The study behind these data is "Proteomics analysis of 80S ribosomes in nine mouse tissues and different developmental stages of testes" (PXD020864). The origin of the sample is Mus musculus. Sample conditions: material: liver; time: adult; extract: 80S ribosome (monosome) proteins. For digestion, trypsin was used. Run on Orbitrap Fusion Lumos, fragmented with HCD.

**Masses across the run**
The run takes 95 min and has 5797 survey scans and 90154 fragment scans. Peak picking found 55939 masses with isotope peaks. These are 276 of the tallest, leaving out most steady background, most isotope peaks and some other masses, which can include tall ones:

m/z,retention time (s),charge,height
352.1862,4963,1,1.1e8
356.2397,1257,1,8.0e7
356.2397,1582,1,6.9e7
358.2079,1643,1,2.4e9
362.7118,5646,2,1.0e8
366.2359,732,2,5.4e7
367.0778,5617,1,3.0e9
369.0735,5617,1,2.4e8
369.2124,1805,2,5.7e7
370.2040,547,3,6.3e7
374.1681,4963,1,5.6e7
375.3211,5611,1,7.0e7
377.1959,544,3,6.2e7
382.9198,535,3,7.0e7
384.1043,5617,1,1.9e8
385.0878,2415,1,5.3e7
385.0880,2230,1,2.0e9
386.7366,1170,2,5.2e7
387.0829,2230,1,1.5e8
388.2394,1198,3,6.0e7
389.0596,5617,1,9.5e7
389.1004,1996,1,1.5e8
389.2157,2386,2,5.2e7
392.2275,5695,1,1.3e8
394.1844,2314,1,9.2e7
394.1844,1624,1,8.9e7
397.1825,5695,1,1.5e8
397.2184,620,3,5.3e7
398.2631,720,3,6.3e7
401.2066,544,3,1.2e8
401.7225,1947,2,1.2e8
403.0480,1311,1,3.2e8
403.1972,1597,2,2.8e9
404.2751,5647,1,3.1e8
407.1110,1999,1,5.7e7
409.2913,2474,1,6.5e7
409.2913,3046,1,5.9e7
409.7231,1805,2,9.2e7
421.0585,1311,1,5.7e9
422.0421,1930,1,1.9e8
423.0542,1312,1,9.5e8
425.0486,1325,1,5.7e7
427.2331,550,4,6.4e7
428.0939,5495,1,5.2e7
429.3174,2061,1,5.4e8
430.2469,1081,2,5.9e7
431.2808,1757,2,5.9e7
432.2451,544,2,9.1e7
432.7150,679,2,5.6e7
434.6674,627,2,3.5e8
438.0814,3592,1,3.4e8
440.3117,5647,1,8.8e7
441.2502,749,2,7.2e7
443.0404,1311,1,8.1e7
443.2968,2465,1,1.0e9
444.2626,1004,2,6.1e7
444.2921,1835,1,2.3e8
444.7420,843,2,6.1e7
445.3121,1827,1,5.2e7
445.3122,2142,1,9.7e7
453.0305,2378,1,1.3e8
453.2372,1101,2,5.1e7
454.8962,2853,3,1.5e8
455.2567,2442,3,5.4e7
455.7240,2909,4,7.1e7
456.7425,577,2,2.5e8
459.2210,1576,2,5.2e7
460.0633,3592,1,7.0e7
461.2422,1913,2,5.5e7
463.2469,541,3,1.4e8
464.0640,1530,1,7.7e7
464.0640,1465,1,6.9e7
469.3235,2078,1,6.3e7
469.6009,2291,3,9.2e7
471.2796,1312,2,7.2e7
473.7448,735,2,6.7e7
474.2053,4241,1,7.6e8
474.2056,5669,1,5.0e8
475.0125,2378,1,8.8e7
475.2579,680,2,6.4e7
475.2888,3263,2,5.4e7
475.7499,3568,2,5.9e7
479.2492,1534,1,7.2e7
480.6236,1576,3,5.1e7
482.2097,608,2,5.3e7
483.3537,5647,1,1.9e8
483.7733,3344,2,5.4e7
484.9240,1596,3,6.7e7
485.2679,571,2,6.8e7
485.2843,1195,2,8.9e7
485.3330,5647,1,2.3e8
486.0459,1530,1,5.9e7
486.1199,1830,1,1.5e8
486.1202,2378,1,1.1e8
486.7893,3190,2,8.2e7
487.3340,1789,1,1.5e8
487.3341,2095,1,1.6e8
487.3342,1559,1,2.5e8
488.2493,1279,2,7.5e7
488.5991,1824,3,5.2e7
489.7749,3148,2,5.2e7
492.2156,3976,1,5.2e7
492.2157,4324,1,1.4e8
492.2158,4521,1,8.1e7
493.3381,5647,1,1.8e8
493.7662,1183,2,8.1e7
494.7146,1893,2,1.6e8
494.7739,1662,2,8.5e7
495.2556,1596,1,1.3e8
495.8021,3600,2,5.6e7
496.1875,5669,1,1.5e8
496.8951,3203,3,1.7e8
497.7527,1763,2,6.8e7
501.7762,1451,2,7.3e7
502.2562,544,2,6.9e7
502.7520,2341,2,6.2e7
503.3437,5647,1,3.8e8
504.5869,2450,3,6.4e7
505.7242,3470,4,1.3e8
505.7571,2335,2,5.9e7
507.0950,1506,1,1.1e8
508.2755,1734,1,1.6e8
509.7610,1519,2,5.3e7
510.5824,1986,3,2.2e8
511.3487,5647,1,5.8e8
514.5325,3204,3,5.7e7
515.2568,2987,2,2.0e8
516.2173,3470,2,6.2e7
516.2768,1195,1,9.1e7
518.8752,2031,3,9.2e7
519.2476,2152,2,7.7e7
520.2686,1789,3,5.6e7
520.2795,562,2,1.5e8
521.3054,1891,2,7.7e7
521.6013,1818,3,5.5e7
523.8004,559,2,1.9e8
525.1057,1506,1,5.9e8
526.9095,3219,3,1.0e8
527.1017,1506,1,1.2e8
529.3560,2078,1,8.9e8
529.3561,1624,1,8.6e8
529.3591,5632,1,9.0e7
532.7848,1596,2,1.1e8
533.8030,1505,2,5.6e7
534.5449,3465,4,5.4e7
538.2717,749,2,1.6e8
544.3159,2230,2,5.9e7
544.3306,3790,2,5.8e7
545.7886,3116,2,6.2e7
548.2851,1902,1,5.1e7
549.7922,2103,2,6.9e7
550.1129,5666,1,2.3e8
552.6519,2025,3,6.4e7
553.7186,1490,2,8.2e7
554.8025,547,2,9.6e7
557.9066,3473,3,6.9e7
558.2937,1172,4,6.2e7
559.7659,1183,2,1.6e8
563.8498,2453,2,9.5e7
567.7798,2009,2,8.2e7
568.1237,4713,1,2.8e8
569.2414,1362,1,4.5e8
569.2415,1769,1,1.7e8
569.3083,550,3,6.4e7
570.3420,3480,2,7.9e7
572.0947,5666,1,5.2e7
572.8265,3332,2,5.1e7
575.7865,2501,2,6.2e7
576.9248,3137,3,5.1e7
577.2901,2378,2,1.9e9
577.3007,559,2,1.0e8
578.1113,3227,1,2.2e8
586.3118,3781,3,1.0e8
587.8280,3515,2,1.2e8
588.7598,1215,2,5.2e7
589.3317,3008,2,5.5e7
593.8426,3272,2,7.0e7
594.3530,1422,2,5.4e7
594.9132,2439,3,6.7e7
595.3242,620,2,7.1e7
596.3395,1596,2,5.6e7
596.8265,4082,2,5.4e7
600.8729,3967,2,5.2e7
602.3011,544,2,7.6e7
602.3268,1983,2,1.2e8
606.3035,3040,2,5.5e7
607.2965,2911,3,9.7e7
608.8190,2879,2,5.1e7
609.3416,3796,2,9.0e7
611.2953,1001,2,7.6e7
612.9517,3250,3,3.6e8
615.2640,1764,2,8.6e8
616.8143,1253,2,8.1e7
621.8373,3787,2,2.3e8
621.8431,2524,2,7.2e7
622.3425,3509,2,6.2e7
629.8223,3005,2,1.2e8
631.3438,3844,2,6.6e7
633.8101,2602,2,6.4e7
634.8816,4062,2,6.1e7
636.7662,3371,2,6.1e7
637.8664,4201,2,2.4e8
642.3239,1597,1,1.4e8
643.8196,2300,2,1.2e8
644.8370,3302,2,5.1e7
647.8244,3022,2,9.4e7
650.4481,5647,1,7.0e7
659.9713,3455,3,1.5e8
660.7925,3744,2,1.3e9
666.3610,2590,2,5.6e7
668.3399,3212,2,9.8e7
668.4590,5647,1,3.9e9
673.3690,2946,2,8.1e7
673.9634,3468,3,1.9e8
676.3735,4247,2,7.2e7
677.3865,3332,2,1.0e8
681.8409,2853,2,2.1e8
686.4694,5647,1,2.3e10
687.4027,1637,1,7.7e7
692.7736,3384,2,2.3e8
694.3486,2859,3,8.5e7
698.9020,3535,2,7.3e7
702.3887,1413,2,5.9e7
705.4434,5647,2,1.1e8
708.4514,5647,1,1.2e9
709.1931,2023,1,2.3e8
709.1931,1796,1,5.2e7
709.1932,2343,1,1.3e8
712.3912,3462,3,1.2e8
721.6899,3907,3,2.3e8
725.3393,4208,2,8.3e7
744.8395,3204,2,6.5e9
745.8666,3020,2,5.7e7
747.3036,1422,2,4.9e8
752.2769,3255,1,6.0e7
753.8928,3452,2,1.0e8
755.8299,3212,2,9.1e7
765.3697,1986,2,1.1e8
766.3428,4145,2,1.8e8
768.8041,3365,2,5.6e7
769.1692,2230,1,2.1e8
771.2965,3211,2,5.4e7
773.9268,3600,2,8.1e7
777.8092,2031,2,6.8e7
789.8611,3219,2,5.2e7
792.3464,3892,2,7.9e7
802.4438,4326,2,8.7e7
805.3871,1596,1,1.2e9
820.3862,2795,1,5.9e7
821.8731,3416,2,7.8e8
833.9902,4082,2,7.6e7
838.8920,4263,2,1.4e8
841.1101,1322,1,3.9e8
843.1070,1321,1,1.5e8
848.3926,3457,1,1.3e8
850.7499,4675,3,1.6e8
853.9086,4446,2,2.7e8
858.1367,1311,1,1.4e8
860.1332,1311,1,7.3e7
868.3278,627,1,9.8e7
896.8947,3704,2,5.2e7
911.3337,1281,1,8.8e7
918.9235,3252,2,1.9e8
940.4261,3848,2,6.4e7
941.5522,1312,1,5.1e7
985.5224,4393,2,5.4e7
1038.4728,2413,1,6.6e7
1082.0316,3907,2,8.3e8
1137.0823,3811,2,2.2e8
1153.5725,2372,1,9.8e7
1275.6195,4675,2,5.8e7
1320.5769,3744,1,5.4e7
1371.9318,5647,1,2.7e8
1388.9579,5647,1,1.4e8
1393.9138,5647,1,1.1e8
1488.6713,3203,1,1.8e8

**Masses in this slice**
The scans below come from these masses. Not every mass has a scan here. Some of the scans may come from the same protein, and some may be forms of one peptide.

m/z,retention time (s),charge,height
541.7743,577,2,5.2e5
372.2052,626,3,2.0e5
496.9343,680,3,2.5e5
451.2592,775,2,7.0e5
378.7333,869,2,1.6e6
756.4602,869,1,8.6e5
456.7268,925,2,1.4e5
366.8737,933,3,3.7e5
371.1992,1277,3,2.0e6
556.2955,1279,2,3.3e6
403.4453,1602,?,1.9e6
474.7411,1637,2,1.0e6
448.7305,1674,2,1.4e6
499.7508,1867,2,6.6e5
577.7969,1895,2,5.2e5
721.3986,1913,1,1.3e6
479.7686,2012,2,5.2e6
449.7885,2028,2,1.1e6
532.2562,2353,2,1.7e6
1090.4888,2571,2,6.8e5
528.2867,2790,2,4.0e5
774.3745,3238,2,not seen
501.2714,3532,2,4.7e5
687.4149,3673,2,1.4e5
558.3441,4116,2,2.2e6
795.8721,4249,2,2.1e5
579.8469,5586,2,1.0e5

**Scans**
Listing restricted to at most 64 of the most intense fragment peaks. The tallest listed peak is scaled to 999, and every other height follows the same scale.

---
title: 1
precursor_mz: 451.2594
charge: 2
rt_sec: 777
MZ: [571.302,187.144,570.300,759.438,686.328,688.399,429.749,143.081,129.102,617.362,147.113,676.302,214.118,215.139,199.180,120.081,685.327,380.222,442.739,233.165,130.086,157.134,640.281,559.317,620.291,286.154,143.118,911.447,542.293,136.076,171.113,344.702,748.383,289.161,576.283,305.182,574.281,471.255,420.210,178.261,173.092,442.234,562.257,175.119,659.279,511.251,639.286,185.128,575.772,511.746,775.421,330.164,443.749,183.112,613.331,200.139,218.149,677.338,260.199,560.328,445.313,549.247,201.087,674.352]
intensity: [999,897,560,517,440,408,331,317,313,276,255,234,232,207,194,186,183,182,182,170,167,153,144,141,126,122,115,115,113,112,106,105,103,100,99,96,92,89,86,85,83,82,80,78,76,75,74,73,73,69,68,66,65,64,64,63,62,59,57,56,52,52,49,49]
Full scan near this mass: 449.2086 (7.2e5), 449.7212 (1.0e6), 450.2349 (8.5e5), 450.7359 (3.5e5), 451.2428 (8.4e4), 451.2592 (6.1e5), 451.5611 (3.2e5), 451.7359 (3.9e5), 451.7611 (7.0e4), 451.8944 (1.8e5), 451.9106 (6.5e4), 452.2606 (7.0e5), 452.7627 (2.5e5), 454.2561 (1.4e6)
Top candidate: [+43.0058]-VAAGDKVAK
Posterior probability: 80%
Lower-ranked matches: something unlisted (20%)
Peak identities:
759.438: y8
688.399: y7
143.081: b1
129.102: y1-H2O
617.362: y6
147.113: y1
214.118: b2
380.222: y8^2+
130.086: y1-NH3
344.702: y7^2+
200.139: y2-H2O
218.149: y2
445.313: y4

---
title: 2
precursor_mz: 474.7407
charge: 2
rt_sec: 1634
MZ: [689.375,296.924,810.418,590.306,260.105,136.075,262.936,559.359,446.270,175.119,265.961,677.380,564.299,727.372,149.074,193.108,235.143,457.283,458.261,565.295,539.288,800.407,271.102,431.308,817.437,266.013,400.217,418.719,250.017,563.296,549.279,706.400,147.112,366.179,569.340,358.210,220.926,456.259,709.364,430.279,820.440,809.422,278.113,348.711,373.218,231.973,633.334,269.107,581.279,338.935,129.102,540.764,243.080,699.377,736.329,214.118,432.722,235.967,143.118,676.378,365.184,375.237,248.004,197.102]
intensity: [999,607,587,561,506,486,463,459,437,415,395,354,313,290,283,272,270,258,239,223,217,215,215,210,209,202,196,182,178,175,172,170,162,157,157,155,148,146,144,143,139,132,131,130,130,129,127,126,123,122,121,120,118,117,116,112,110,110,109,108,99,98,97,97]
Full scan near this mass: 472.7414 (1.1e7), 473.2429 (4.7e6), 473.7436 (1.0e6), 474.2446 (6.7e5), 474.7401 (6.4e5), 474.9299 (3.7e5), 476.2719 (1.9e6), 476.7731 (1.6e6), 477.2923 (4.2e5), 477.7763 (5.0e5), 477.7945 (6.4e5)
Top candidate: MQVC[+57.0215]AIAR
Posterior probability: 99%
Peak identities:
689.375: y6
590.306: y5
260.105: b2
175.119: y1
800.407: y7-NH3
817.437: y7
430.279: y4
243.080: b2-NH3
Looks chimeric with: GRPLDTSHIASIR (3+, m/z 474.93): y3 375.237, y4 446.270, y5 559.359, b7 727.372

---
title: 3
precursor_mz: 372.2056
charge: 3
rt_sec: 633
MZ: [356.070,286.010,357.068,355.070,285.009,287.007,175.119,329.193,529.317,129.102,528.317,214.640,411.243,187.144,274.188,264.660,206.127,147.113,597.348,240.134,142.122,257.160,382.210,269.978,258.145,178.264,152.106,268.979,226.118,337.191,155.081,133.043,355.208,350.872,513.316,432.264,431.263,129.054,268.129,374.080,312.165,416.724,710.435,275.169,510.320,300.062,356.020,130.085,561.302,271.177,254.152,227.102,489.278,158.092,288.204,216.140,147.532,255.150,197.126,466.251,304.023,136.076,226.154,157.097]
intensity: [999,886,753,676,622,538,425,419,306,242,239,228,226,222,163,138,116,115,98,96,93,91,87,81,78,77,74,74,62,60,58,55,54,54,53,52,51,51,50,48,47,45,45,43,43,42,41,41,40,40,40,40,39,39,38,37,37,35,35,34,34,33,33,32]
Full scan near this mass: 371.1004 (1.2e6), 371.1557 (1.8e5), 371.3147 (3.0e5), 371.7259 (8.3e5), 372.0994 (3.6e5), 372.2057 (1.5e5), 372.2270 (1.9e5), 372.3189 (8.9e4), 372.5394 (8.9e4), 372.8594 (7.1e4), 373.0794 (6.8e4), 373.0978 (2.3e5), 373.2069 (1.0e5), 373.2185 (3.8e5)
Top candidate: M[+15.9949]KELSVHVR
Posterior probability: 85%
Lower-ranked matches: something unlisted (15%)
Peak identities:
175.119: y1
411.243: y3
274.188: y2
206.127: y3^2+
597.348: y5
257.160: y2-NH3
350.872: p-CH4SO^3+
710.435: y6
510.320: y4
158.092: y1-NH3

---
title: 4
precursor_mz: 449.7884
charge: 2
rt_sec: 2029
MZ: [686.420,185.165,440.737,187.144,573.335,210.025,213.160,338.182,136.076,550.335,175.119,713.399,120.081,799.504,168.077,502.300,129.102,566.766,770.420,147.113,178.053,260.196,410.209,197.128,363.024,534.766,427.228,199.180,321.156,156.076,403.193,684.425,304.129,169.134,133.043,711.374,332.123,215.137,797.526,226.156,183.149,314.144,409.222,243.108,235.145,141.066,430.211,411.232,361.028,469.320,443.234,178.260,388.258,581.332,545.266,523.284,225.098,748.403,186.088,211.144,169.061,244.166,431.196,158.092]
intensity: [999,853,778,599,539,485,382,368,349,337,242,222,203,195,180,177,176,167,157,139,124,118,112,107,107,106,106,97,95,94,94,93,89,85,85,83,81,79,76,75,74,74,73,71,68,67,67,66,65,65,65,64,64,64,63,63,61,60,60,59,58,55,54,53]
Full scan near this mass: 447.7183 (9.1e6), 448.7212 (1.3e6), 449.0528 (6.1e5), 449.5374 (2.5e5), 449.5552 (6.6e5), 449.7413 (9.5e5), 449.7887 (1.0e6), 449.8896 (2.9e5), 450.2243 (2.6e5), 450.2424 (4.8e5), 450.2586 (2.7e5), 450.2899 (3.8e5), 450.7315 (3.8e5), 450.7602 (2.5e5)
Top candidate: VLIANGALK
Posterior probability: 99%
Peak identities:
686.420: y7
185.165: a2
573.335: y6
213.160: b2
550.335: b6-H2O
799.504: y8
502.300: y5
129.102: y1-H2O
147.113: y1
260.196: y2
314.144: ANGA internal
243.108: ANG internal
388.258: y4

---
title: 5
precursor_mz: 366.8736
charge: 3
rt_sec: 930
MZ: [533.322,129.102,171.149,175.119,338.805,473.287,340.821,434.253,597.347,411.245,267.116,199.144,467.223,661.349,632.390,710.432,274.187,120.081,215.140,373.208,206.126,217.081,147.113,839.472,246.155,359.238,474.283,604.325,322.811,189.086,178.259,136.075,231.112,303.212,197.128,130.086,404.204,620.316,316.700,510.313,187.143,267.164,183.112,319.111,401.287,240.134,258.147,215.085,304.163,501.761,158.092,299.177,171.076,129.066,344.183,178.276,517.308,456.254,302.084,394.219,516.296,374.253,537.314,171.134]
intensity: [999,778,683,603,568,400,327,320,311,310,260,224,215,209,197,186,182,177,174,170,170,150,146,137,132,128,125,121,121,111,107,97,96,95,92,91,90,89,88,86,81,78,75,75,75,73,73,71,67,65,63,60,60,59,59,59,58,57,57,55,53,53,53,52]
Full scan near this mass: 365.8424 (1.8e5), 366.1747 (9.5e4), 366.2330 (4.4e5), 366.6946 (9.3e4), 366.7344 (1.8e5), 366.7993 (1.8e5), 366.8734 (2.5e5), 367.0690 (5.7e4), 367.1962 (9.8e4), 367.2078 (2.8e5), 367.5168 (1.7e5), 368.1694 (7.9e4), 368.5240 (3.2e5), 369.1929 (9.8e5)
Compared with scan 3, the neutral mass is about 16.00 Da lighter. Shared peaks include that scan's y1, y2, y3, y3^2+, y4, y5 and y6.
Top candidate: MKELSVHVR
Posterior probability: 98%
Peak identities:
175.119: y1
597.347: y5
411.245: y3
710.432: y6
274.187: y2
206.126: y3^2+
839.472: y7
510.313: y4
158.092: y1-NH3
299.177: y5^2+
394.219: y3-NH3

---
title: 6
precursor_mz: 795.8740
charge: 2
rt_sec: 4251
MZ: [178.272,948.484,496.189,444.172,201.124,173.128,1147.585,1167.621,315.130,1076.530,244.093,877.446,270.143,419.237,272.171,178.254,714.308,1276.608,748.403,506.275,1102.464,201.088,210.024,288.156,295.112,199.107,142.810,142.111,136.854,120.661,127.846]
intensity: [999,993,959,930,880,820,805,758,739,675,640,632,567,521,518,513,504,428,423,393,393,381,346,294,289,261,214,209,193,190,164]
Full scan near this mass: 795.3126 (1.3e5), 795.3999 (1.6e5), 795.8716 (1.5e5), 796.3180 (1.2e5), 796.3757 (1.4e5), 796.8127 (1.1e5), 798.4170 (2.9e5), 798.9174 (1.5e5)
Top candidate: [+43.0058]-AEAEAQAEELSFPR
Posterior probability: 85%
Lower-ranked matches: something unlisted (15%)
Peak identities:
948.484: y8
444.172: b4
201.124: LS internal
173.128: LS-CO internal
1147.585: y10
315.130: b3
1076.530: y9
244.093: b2
877.446: y7
419.237: y3
272.171: y2
714.308: b7
1276.608: y11
748.403: y6
506.275: y4
201.088: EA internal

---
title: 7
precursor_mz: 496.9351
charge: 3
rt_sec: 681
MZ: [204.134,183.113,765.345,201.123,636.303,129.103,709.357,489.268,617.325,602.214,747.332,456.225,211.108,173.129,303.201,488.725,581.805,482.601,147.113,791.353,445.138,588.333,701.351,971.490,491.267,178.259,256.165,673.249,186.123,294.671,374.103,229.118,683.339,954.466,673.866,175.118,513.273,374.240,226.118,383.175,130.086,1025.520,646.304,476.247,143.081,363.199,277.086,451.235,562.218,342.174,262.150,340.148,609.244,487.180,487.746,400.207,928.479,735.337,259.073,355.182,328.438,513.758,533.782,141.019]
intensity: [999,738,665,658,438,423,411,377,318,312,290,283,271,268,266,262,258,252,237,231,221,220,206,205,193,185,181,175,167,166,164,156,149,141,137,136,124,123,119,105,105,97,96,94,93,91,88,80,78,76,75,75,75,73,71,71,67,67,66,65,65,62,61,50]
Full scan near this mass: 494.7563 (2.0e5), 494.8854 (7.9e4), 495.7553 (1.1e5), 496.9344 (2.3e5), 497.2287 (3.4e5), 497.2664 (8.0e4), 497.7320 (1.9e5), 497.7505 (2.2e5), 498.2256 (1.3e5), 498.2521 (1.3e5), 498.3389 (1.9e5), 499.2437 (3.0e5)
Top candidate: [+43.0058]-VIAHGKDHPTAATK
Posterior probability: 70%
Lower-ranked matches: something unlisted (30%)
Peak identities:
129.103: y1-H2O
617.325: y12^2+
581.805: y11^2+
147.113: y1
588.333: y6
491.267: p-NH3^3+
256.165: b2
294.671: y6^2+
673.866: y13^2+
513.273: y10^2+
130.086: y1-NH3
1025.520: y10
476.247: y9-NH3^2+
143.081: b1
363.199: y7^2+
451.235: b8^2+

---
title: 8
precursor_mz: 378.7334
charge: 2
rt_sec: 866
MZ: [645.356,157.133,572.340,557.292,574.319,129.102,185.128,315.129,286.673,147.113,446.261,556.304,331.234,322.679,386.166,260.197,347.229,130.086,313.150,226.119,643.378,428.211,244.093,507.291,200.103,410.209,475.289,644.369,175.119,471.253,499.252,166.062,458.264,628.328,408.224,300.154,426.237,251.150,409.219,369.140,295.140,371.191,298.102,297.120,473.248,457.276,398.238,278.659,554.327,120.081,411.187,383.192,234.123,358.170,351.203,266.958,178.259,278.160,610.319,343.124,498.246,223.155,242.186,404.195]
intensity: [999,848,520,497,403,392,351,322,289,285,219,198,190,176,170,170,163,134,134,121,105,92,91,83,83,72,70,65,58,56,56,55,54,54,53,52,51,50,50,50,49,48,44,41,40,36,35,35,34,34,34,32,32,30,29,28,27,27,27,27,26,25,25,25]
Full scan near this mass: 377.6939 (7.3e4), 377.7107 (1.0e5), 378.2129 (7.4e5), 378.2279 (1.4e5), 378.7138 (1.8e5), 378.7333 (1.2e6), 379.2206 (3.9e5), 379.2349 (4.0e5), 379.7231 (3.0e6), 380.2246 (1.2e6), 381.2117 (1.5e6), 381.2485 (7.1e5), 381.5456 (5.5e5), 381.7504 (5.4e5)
Top candidate: IAPQSLK
Posterior probability: 99%
Peak identities:
157.133: a2
572.340: y5
129.102: y1-H2O
185.128: b2
286.673: y5^2+
147.113: y1
260.197: y2
347.229: y3
130.086: y1-NH3
313.150: PQS internal
643.378: y6
475.289: y4
458.264: y4-NH3
426.237: PQSL internal
295.140: PQS-H2O internal
457.276: y4-H2O
554.327: y5-H2O
278.160: y5-NH3^2+
242.186: y2-H2O

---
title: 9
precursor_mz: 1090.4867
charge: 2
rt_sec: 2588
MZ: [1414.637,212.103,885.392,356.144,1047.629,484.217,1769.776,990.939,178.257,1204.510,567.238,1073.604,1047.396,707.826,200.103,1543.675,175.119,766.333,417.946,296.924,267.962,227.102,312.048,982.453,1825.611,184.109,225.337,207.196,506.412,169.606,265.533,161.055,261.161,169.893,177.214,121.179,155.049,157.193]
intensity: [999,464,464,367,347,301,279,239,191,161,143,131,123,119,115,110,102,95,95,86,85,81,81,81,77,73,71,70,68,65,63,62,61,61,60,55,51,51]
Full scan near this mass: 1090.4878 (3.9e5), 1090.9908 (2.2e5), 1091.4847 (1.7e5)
Top candidate: AQPNPEEPIDEDENVQAER
Posterior probability: 90%
Peak identities:
1414.637: y12
212.103: PN internal
885.392: y15^2+
356.144: PEE internal
1769.776: y15
990.939: y17^2+
1204.510: y10
567.238: PNPEE internal
707.826: y12^2+
200.103: b2
1543.675: y13
175.119: y1
766.333: b7
227.102: PE internal
184.109: PN-CO internal

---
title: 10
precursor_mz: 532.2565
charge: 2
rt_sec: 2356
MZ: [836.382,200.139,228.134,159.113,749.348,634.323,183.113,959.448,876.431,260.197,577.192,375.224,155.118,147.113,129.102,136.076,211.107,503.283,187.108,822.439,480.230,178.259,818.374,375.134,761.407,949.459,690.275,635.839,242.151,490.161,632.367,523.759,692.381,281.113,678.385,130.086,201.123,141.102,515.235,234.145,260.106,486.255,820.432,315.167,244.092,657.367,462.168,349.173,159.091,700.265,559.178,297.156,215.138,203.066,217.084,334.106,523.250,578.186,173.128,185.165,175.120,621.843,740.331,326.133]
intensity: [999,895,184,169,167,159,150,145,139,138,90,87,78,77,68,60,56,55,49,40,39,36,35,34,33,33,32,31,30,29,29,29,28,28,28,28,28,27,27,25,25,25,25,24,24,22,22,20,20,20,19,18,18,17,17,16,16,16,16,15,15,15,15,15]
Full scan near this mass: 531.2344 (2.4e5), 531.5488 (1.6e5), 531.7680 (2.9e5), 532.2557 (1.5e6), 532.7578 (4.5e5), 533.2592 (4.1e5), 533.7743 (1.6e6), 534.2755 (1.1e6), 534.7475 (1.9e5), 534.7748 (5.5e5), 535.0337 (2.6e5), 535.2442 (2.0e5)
Top candidate: NLSDMQDLK
Posterior probability: 99%
Peak identities:
836.382: y7
200.139: a2
228.134: b2
749.348: y6
634.323: y5
183.113: LS-H2O internal
260.197: y2
375.224: y3
147.113: y1
129.102: y1-H2O
211.107: b2-NH3
503.283: y4
818.374: y7-H2O
375.134: DMQ internal
949.459: y8
490.161: DMQD internal
130.086: y1-NH3
201.123: LS internal
260.106: MQ internal
486.255: y4-NH3
315.167: b3
244.092: QD internal
462.168: SDMQ internal
297.156: b3-H2O
203.066: SD internal
334.106: SDM internal
523.250: p-H2O^2+
173.128: LS-CO internal

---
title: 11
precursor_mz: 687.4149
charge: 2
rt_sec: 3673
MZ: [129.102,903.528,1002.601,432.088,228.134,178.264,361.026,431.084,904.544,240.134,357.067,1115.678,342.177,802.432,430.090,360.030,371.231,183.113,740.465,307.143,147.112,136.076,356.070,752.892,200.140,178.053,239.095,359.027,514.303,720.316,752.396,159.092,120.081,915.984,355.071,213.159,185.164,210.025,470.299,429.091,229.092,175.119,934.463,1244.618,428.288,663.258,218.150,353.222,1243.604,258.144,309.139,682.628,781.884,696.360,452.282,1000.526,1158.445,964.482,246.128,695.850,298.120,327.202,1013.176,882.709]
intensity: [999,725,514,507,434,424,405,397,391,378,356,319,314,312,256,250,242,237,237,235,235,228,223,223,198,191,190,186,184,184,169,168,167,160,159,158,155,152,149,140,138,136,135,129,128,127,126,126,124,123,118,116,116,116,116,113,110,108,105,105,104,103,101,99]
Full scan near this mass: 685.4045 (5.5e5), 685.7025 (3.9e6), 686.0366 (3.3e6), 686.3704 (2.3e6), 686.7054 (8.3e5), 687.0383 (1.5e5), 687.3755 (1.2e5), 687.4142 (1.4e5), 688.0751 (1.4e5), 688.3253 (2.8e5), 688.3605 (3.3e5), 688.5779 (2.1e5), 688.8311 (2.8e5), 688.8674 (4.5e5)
Top candidate: EKLVYILPLER picked at isotope +1
Posterior probability: 99%
Peak identities:
903.528: y7
1002.601: y8
240.134: b2-H2O
1115.678: y9
371.231: b3
740.465: y6
136.076: immonium Y
514.303: y4
470.299: b4
175.119: y1
353.222: b3-H2O
258.144: b2
452.282: b4-H2O

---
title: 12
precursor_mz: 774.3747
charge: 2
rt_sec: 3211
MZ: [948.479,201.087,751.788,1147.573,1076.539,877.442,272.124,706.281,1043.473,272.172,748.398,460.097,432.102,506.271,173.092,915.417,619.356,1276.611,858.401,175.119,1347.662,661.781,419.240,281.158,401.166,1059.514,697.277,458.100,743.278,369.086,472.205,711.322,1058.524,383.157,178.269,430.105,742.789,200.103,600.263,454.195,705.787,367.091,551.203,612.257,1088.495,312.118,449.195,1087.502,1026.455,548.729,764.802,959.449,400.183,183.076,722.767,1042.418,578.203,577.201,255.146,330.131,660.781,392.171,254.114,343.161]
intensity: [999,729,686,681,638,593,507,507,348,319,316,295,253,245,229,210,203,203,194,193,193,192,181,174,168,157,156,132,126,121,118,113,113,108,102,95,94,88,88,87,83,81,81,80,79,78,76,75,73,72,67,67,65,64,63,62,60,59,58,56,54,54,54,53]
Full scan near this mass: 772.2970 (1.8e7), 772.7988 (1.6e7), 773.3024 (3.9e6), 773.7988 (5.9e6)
Compared with scan 6, the neutral mass is about 43.00 Da lighter. Shared peaks include scan 6's y3, y4, y6, y7, y8, y9, y10 and y11. Moved by the same mass: that scan's b3 to 272.124, b4 to 401.166.
Top candidate: AEAEAQAEELSFPR
Posterior probability: 90%
Peak identities:
948.479: y8
201.087: b2
1147.573: y10
1076.539: y9
877.442: y7
272.124: b3
272.172: y2
748.398: y6
506.271: y4
173.092: a2
619.356: y5
1276.611: y11
175.119: y1
1347.662: y12
419.240: y3
401.166: b4
1059.514: y9-NH3
472.205: b5
1058.524: y9-H2O
383.157: b4-H2O
200.103: AQ internal
600.263: b6
454.195: b5-H2O
312.118: EAE-H2O internal
400.183: AEAQ internal
183.076: b2-H2O
255.146: y2-NH3
330.131: EAE internal
254.114: b3-H2O

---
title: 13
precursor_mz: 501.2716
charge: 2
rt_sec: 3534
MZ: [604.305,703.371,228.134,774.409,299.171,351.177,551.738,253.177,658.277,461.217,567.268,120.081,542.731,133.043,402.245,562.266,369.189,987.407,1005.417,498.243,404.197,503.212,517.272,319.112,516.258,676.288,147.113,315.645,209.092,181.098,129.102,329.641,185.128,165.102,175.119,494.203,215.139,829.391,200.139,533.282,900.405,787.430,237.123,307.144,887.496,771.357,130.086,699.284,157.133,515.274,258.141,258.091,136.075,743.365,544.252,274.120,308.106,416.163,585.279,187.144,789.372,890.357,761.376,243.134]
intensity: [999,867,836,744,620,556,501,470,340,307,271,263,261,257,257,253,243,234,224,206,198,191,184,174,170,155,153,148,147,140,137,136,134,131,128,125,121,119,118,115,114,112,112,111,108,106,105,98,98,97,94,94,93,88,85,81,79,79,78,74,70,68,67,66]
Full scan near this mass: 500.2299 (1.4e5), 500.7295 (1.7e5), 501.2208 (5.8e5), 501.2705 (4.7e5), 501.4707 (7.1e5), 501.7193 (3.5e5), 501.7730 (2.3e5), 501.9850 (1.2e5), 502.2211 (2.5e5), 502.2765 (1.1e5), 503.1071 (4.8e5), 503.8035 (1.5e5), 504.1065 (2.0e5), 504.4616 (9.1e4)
Top candidate: [+43.0058]-ALAVSDLNR
Posterior probability: 85%
Lower-ranked matches: something unlisted (15%)
Peak identities:
604.305: y5
703.371: y6
228.134: b2
774.409: y7
299.171: b3
402.245: y3
517.272: y4
175.119: y1
200.139: a2
887.496: y8

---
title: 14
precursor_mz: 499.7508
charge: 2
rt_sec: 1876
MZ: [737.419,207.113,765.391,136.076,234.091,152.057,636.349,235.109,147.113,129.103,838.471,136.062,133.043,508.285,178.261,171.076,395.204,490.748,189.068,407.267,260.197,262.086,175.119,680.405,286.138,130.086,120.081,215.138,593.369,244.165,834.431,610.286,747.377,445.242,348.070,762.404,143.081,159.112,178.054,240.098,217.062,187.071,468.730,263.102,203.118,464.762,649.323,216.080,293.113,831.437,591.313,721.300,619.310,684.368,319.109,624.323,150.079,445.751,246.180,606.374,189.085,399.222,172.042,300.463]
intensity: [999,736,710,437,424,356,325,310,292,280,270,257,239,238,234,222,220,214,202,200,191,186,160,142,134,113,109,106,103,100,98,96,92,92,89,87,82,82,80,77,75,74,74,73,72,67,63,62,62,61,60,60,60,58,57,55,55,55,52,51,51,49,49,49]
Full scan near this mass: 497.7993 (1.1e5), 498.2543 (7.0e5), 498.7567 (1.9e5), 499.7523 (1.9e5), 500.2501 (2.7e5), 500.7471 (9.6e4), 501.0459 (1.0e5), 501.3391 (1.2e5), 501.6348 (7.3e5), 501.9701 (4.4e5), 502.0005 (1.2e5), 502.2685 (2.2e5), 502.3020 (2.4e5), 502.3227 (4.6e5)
Top candidate: C[+57.0215]TGSSVFLK
Posterior probability: 99%
Peak identities:
737.419: y7
234.091: a2
147.113: y1
129.103: y1-H2O
838.471: y8
133.043: a1
490.748: p-H2O^2+
407.267: y3
260.197: y2
262.086: b2
680.405: y6
130.086: y1-NH3
120.081: immonium F
593.369: y5
721.300: b7-H2O
319.109: b3

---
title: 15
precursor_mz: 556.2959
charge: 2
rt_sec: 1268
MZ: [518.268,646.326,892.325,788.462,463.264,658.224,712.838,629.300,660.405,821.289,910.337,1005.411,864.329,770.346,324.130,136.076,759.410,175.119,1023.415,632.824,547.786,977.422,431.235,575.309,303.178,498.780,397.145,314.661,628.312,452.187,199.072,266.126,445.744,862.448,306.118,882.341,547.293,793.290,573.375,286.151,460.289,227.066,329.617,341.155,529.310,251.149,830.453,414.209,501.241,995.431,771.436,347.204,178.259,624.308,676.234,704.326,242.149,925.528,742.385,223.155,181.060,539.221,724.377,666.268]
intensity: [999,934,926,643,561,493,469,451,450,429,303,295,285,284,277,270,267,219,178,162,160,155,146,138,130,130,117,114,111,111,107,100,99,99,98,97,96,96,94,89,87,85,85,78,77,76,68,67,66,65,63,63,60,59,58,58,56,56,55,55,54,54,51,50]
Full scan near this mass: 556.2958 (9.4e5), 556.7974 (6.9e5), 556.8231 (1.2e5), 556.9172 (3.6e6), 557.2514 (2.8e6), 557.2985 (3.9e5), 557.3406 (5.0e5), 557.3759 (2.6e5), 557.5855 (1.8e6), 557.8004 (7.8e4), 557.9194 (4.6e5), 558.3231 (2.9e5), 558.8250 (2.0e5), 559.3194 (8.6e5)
Top candidate: DAHQSLLATR
Posterior probability: 99%
Peak identities:
788.462: y7
463.264: y8^2+
660.405: y6
324.130: b3
175.119: y1
547.786: p-NH3^2+
498.780: y9^2+
452.187: b4
306.118: b3-H2O
547.293: p-H2O^2+
573.375: y5
460.289: y4
771.436: y7-NH3
347.204: y3
925.528: y8
539.221: b5
Looks chimeric with: EDC[+57.0215]DRYALQSQQR (3+, m/z 556.92): y2 303.178, y3 431.235, y4 518.268, y5 646.326, b5 676.234, y6 759.410, y7 830.453, b7 910.337, b8 1023.415

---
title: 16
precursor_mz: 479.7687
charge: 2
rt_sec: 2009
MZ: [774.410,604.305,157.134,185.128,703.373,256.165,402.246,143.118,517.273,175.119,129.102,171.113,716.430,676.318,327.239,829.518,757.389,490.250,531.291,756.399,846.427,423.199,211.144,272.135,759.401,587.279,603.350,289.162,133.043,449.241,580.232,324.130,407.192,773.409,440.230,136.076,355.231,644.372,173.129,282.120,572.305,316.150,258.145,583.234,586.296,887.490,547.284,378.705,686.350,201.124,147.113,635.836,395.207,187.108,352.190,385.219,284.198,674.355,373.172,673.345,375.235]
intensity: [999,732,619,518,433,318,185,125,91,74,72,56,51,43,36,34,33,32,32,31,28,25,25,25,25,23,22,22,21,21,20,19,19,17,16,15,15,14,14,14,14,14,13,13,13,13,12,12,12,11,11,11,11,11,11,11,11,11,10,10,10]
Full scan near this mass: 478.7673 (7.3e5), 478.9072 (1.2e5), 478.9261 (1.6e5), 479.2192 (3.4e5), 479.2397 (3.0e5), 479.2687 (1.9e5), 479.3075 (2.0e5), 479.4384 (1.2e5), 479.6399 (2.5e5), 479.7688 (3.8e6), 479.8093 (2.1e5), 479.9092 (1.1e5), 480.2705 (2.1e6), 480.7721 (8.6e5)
Relative to scan 13, the neutral mass is about 43.01 Da lighter. The peaks in common include scan 13's y1, y3, y4, y5, y6, y7 and y8. Moved by the same mass: scan 13's b2 to 185.128, b3 to 256.165.
Top candidate: ALAVSDLNR
Posterior probability: 99%
Peak identities:
774.410: y7
604.305: y5
157.134: a2
185.128: b2
703.373: y6
256.165: b3
402.246: y3
143.118: AV-CO internal
517.273: y4
175.119: y1
171.113: AV internal
327.239: a4
757.389: y7-NH3
756.399: y7-H2O
272.135: y2-NH3
587.279: y5-NH3
289.162: y2
355.231: b4
258.145: AVS internal
586.296: y5-H2O
887.490: y8
378.705: y7-H2O^2+
686.350: y6-NH3
187.108: VS internal
352.190: y6^2+
385.219: y3-NH3
284.198: LAV internal
373.172: AVSD internal
Looks chimeric with: LSDIGEGIR (2+, m/z 480.26): b2 201.124, b3 316.150, y5 531.291, y6 644.372, y7 759.401, y8 846.427

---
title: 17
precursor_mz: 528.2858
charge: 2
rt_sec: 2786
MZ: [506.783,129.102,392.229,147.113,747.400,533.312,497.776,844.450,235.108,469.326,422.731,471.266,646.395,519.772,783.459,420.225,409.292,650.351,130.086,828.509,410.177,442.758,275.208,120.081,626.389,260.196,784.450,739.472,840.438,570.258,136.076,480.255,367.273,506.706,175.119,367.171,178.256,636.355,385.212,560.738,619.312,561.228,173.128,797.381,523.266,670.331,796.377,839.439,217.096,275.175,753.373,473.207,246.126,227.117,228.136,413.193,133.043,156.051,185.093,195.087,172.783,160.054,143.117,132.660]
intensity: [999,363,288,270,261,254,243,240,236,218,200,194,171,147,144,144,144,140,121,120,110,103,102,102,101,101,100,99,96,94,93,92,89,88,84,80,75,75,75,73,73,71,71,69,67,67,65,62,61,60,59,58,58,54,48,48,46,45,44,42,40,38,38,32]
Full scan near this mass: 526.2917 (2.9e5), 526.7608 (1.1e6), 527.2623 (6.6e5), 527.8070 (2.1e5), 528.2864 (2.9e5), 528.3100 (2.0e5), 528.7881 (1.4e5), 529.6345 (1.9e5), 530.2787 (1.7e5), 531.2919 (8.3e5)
Top candidate: [+43.0058]-AGTHILC[+57.0215]IK
Posterior probability: 85%
Lower-ranked matches: something unlisted (15%)
Peak identities:
129.102: y1-H2O
392.229: y6^2+
147.113: y1
533.312: y4
471.266: y8^2+
646.395: y5
519.772: p-NH3^2+
783.459: y6
420.225: y3
130.086: y1-NH3
410.177: b4
442.758: y7^2+
260.196: y2
636.355: b6
523.266: b5
796.377: b7
133.043: immonium C(cam)

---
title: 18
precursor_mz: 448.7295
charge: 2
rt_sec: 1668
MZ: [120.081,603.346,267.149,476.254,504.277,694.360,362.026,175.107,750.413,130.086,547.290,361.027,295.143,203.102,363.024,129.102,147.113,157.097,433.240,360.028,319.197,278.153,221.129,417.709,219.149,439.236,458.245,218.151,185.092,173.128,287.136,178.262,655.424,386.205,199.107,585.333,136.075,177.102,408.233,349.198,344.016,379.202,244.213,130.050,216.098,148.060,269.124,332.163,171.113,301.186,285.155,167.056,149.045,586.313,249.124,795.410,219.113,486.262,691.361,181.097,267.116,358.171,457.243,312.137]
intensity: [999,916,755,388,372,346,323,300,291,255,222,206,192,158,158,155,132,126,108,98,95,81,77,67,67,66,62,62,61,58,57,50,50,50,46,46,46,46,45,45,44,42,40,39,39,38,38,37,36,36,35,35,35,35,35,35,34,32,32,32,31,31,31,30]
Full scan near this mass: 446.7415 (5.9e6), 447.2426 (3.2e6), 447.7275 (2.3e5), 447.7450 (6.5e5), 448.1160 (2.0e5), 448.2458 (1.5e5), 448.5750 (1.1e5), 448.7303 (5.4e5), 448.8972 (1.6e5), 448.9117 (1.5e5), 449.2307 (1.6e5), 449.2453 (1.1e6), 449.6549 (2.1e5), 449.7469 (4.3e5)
Top candidate: TTFAPTMK
Posterior probability: 99%
Peak identities:
120.081: immonium F
476.254: y4
694.360: y6
175.107: a2
130.086: y1-NH3
547.290: y5
203.102: b2
129.102: y1-H2O
147.113: y1
278.153: y2
458.245: y4-H2O
185.092: b2-H2O
379.202: y3
332.163: b3-H2O
795.410: y7
Looks chimeric with: FFVANTAK (2+, m/z 449.25): y2 218.151, b2 295.143, y3 319.197, y4 433.240, y5 504.277, y6 603.346, y7 750.413

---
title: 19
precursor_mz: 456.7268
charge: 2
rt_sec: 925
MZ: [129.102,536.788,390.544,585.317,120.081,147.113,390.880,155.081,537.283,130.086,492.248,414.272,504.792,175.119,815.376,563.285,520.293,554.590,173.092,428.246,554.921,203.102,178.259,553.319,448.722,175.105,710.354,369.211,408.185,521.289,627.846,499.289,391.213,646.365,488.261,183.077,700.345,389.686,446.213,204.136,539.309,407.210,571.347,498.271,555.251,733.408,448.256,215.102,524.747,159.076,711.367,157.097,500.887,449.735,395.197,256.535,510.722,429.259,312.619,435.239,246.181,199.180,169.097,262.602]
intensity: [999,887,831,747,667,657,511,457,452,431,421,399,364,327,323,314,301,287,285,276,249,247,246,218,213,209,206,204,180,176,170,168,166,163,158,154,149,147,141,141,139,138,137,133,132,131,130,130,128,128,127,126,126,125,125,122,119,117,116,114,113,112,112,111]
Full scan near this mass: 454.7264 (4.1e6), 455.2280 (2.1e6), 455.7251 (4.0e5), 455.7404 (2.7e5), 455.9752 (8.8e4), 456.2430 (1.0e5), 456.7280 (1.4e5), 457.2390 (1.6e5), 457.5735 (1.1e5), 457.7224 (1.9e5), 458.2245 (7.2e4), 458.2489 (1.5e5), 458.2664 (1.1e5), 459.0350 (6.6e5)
Relative to scan 18, the neutral mass is about 15.99 Da heavier. The peaks in common include that scan's b2 and y1. Shifted by that mass: scan 18's y3 to 395.197, y4 to 492.248, y5 to 563.285, y6 to 710.354.
Top candidate: TTFAPTM[+15.9949]K
Posterior probability: 99%
Peak identities:
129.102: y1-H2O
120.081: immonium F
147.113: y1
130.086: y1-NH3
492.248: y4
563.285: y5
203.102: b2
175.105: a2
710.354: y6
499.289: y5-CH4SO
395.197: y3

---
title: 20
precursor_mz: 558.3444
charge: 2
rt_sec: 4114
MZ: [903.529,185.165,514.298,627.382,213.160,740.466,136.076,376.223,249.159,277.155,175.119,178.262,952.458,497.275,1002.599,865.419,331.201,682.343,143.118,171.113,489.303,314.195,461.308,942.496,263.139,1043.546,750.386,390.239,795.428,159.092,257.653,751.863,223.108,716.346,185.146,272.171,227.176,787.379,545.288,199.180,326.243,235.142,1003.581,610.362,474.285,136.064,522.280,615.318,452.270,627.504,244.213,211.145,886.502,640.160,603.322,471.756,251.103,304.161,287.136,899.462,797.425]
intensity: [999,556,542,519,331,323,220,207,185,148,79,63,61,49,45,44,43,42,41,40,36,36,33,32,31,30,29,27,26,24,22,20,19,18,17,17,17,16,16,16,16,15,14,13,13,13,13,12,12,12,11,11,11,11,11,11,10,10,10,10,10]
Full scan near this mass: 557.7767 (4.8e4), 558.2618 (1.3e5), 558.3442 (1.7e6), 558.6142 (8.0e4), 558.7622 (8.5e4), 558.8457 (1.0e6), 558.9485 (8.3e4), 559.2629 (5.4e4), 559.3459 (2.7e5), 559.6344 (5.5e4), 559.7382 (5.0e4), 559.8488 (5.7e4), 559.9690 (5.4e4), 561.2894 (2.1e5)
Top candidate: LVYILPLER
Posterior probability: 99%
Peak identities:
903.529: y7
185.165: a2
514.298: y4
627.382: y5
213.160: b2
740.466: y6
136.076: immonium Y
376.223: b3
249.159: YI-CO internal
277.155: YI internal
175.119: y1
497.275: y4-NH3
1002.599: y8
489.303: b4
314.195: y5^2+
263.139: VY internal
390.239: YIL internal
257.653: y4^2+
227.176: IL internal
199.180: IL-CO internal
235.142: VY-CO internal
452.270: y7^2+
211.145: LP internal
886.502: y7-NH3
304.161: y2
287.136: y2-NH3
Looks chimeric with: VAASDWTFLHC[+57.0215]LPR (3+, m/z 558.28): b2 171.113, y2 272.171, y4 545.288, y5 682.343, y6 795.428, y7 942.496, y8 1043.546

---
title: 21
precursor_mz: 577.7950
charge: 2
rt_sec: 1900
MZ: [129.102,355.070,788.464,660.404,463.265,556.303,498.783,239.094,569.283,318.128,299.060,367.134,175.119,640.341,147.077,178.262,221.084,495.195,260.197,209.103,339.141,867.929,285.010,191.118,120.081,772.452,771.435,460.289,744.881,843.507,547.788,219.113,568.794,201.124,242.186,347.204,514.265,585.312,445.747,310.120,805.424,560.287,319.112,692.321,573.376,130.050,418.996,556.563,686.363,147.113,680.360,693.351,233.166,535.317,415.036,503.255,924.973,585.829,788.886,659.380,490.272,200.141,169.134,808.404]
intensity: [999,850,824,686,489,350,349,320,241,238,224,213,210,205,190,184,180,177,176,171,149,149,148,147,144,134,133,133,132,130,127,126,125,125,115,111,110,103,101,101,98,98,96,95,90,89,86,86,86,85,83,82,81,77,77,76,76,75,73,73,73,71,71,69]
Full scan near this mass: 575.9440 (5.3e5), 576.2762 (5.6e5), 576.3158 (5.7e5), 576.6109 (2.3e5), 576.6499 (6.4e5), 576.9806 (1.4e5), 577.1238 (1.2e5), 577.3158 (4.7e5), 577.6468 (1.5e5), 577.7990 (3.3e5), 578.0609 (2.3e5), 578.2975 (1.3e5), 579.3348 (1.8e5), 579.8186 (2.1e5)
Against scan 15, the neutral mass is about 43.00 Da heavier. Recurring here: that scan's y1, y3, y4, y5, y6, y7, y8^2+ and y9^2+. Shifted by that mass: scan 15's b3 to 367.134, b4 to 495.195.
Top candidate: [+43.0058]-DAHQSLLATR
Posterior probability: 85%
Lower-ranked matches: something unlisted (15%)
Peak identities:
788.464: y7
660.404: y6
463.265: y8^2+
498.783: y9^2+
569.283: p-NH3^2+
367.134: b3
175.119: y1
495.195: b4
339.141: a3
771.435: y7-NH3
460.289: y4
568.794: p-H2O^2+
347.204: y3
573.376: y5
490.272: y9-NH3^2+
808.404: b7

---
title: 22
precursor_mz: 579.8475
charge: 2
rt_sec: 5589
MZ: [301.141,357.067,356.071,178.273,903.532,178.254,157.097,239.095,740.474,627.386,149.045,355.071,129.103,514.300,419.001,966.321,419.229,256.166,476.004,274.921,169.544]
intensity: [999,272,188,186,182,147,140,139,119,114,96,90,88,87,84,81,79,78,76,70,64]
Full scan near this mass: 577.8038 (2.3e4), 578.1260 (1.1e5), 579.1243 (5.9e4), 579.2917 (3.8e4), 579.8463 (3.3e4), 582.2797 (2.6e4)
Against scan 20, the neutral mass is about 43.01 Da heavier. Shared peaks include that scan's y4, y5, y6 and y7. Moved by the same mass: that scan's b2 to 256.166, b3 to 419.229.
Top candidate: [+43.0058]-LVYILPLER
Posterior probability: 90%
Peak identities:
903.532: y7
157.097: b1
740.474: y6
627.386: y5
129.103: a1
514.300: y4
419.229: b3
256.166: b2

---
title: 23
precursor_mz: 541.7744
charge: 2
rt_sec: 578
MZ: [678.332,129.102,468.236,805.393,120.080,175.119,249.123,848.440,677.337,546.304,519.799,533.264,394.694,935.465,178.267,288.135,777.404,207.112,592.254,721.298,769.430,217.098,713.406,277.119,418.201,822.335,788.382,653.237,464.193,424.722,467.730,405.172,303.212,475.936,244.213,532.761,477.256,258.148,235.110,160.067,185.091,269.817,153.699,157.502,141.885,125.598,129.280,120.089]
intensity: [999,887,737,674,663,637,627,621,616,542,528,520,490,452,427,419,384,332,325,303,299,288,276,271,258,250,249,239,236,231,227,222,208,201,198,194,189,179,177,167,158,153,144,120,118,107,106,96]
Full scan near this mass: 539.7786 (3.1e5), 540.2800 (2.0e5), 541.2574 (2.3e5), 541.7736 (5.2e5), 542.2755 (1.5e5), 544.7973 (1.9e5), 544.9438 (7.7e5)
Top candidate: FSAVC[+57.0215]NTKR
Posterior probability: 99%
Peak identities:
678.332: y5
468.236: y8^2+
120.080: immonium F
175.119: y1
848.440: y7
533.264: p-NH3^2+
935.465: y8
288.135: b3-H2O
777.404: y6
207.112: a2
217.098: b2-H2O
424.722: y7^2+
303.212: y2
532.761: p-H2O^2+
235.110: b2

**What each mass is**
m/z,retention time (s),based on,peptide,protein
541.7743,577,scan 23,FSAVC[+57.0215]NTKR,Abca6
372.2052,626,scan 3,M[+15.9949]KELSVHVR,Abca6
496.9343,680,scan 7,[+43.0058]-VIAHGKDHPTAATK (uncertain),"Pc, if the peptide is right"
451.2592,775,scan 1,[+43.0058]-VAAGDKVAK (uncertain),"Pc, if the peptide is right"
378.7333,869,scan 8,IAPQSLK,Abca6
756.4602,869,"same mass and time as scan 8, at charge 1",IAPQSLK,Abca6
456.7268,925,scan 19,TTFAPTM[+15.9949]K,Abca6
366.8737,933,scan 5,MKELSVHVR,Abca6
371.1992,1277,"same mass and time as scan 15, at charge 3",DAHQSLLATR,Pc
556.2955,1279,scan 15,DAHQSLLATR,Pc
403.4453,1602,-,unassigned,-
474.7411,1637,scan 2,MQVC[+57.0215]AIAR,Abca6
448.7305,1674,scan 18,TTFAPTMK,Abca6
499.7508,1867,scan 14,C[+57.0215]TGSSVFLK,Abca6
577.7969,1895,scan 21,[+43.0058]-DAHQSLLATR,Pc
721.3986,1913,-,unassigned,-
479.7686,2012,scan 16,ALAVSDLNR,Pc
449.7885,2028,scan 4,VLIANGALK,Abca6
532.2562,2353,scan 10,NLSDMQDLK,Abca6
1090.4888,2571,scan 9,AQPNPEEPIDEDENVQAER,Abca6
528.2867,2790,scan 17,[+43.0058]-AGTHILC[+57.0215]IK,Pc
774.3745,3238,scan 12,AEAEAQAEELSFPR,Pc
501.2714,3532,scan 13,[+43.0058]-ALAVSDLNR,Pc
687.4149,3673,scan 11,EKLVYILPLER picked at isotope +1,Abca6
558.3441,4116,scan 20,LVYILPLER,Abca6 (or a close relative)
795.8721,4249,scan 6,[+43.0058]-AEAEAQAEELSFPR,Pc
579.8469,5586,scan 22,[+43.0058]-LVYILPLER,Abca6 (or a close relative)

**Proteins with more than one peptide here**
- Scans 2, 3, 4, 5, 8, 9, 10, 11, 14, 18, 19, 20, 22 and 23: 11 peptides of ATP-binding cassette sub-family A member 6 (Abca6, Q8K441). These scans cover residues 1-9, 93-100, 544-552, 684-701, 742-752, 835-842, 962-970 and 1234-1259 of its 1624 residues. 1 of the peptides could also come from a close relative.
- Scans 6, 12, 13, 15, 16, 17 and 21: 4 peptides of Pyruvate carboxylase, mitochondrial (Pc, Q05920). These scans cover residues 572-581, 733-741, 929-942 and 1062-1070 of its 1178 residues. Scans 1 and 7 may belong here too.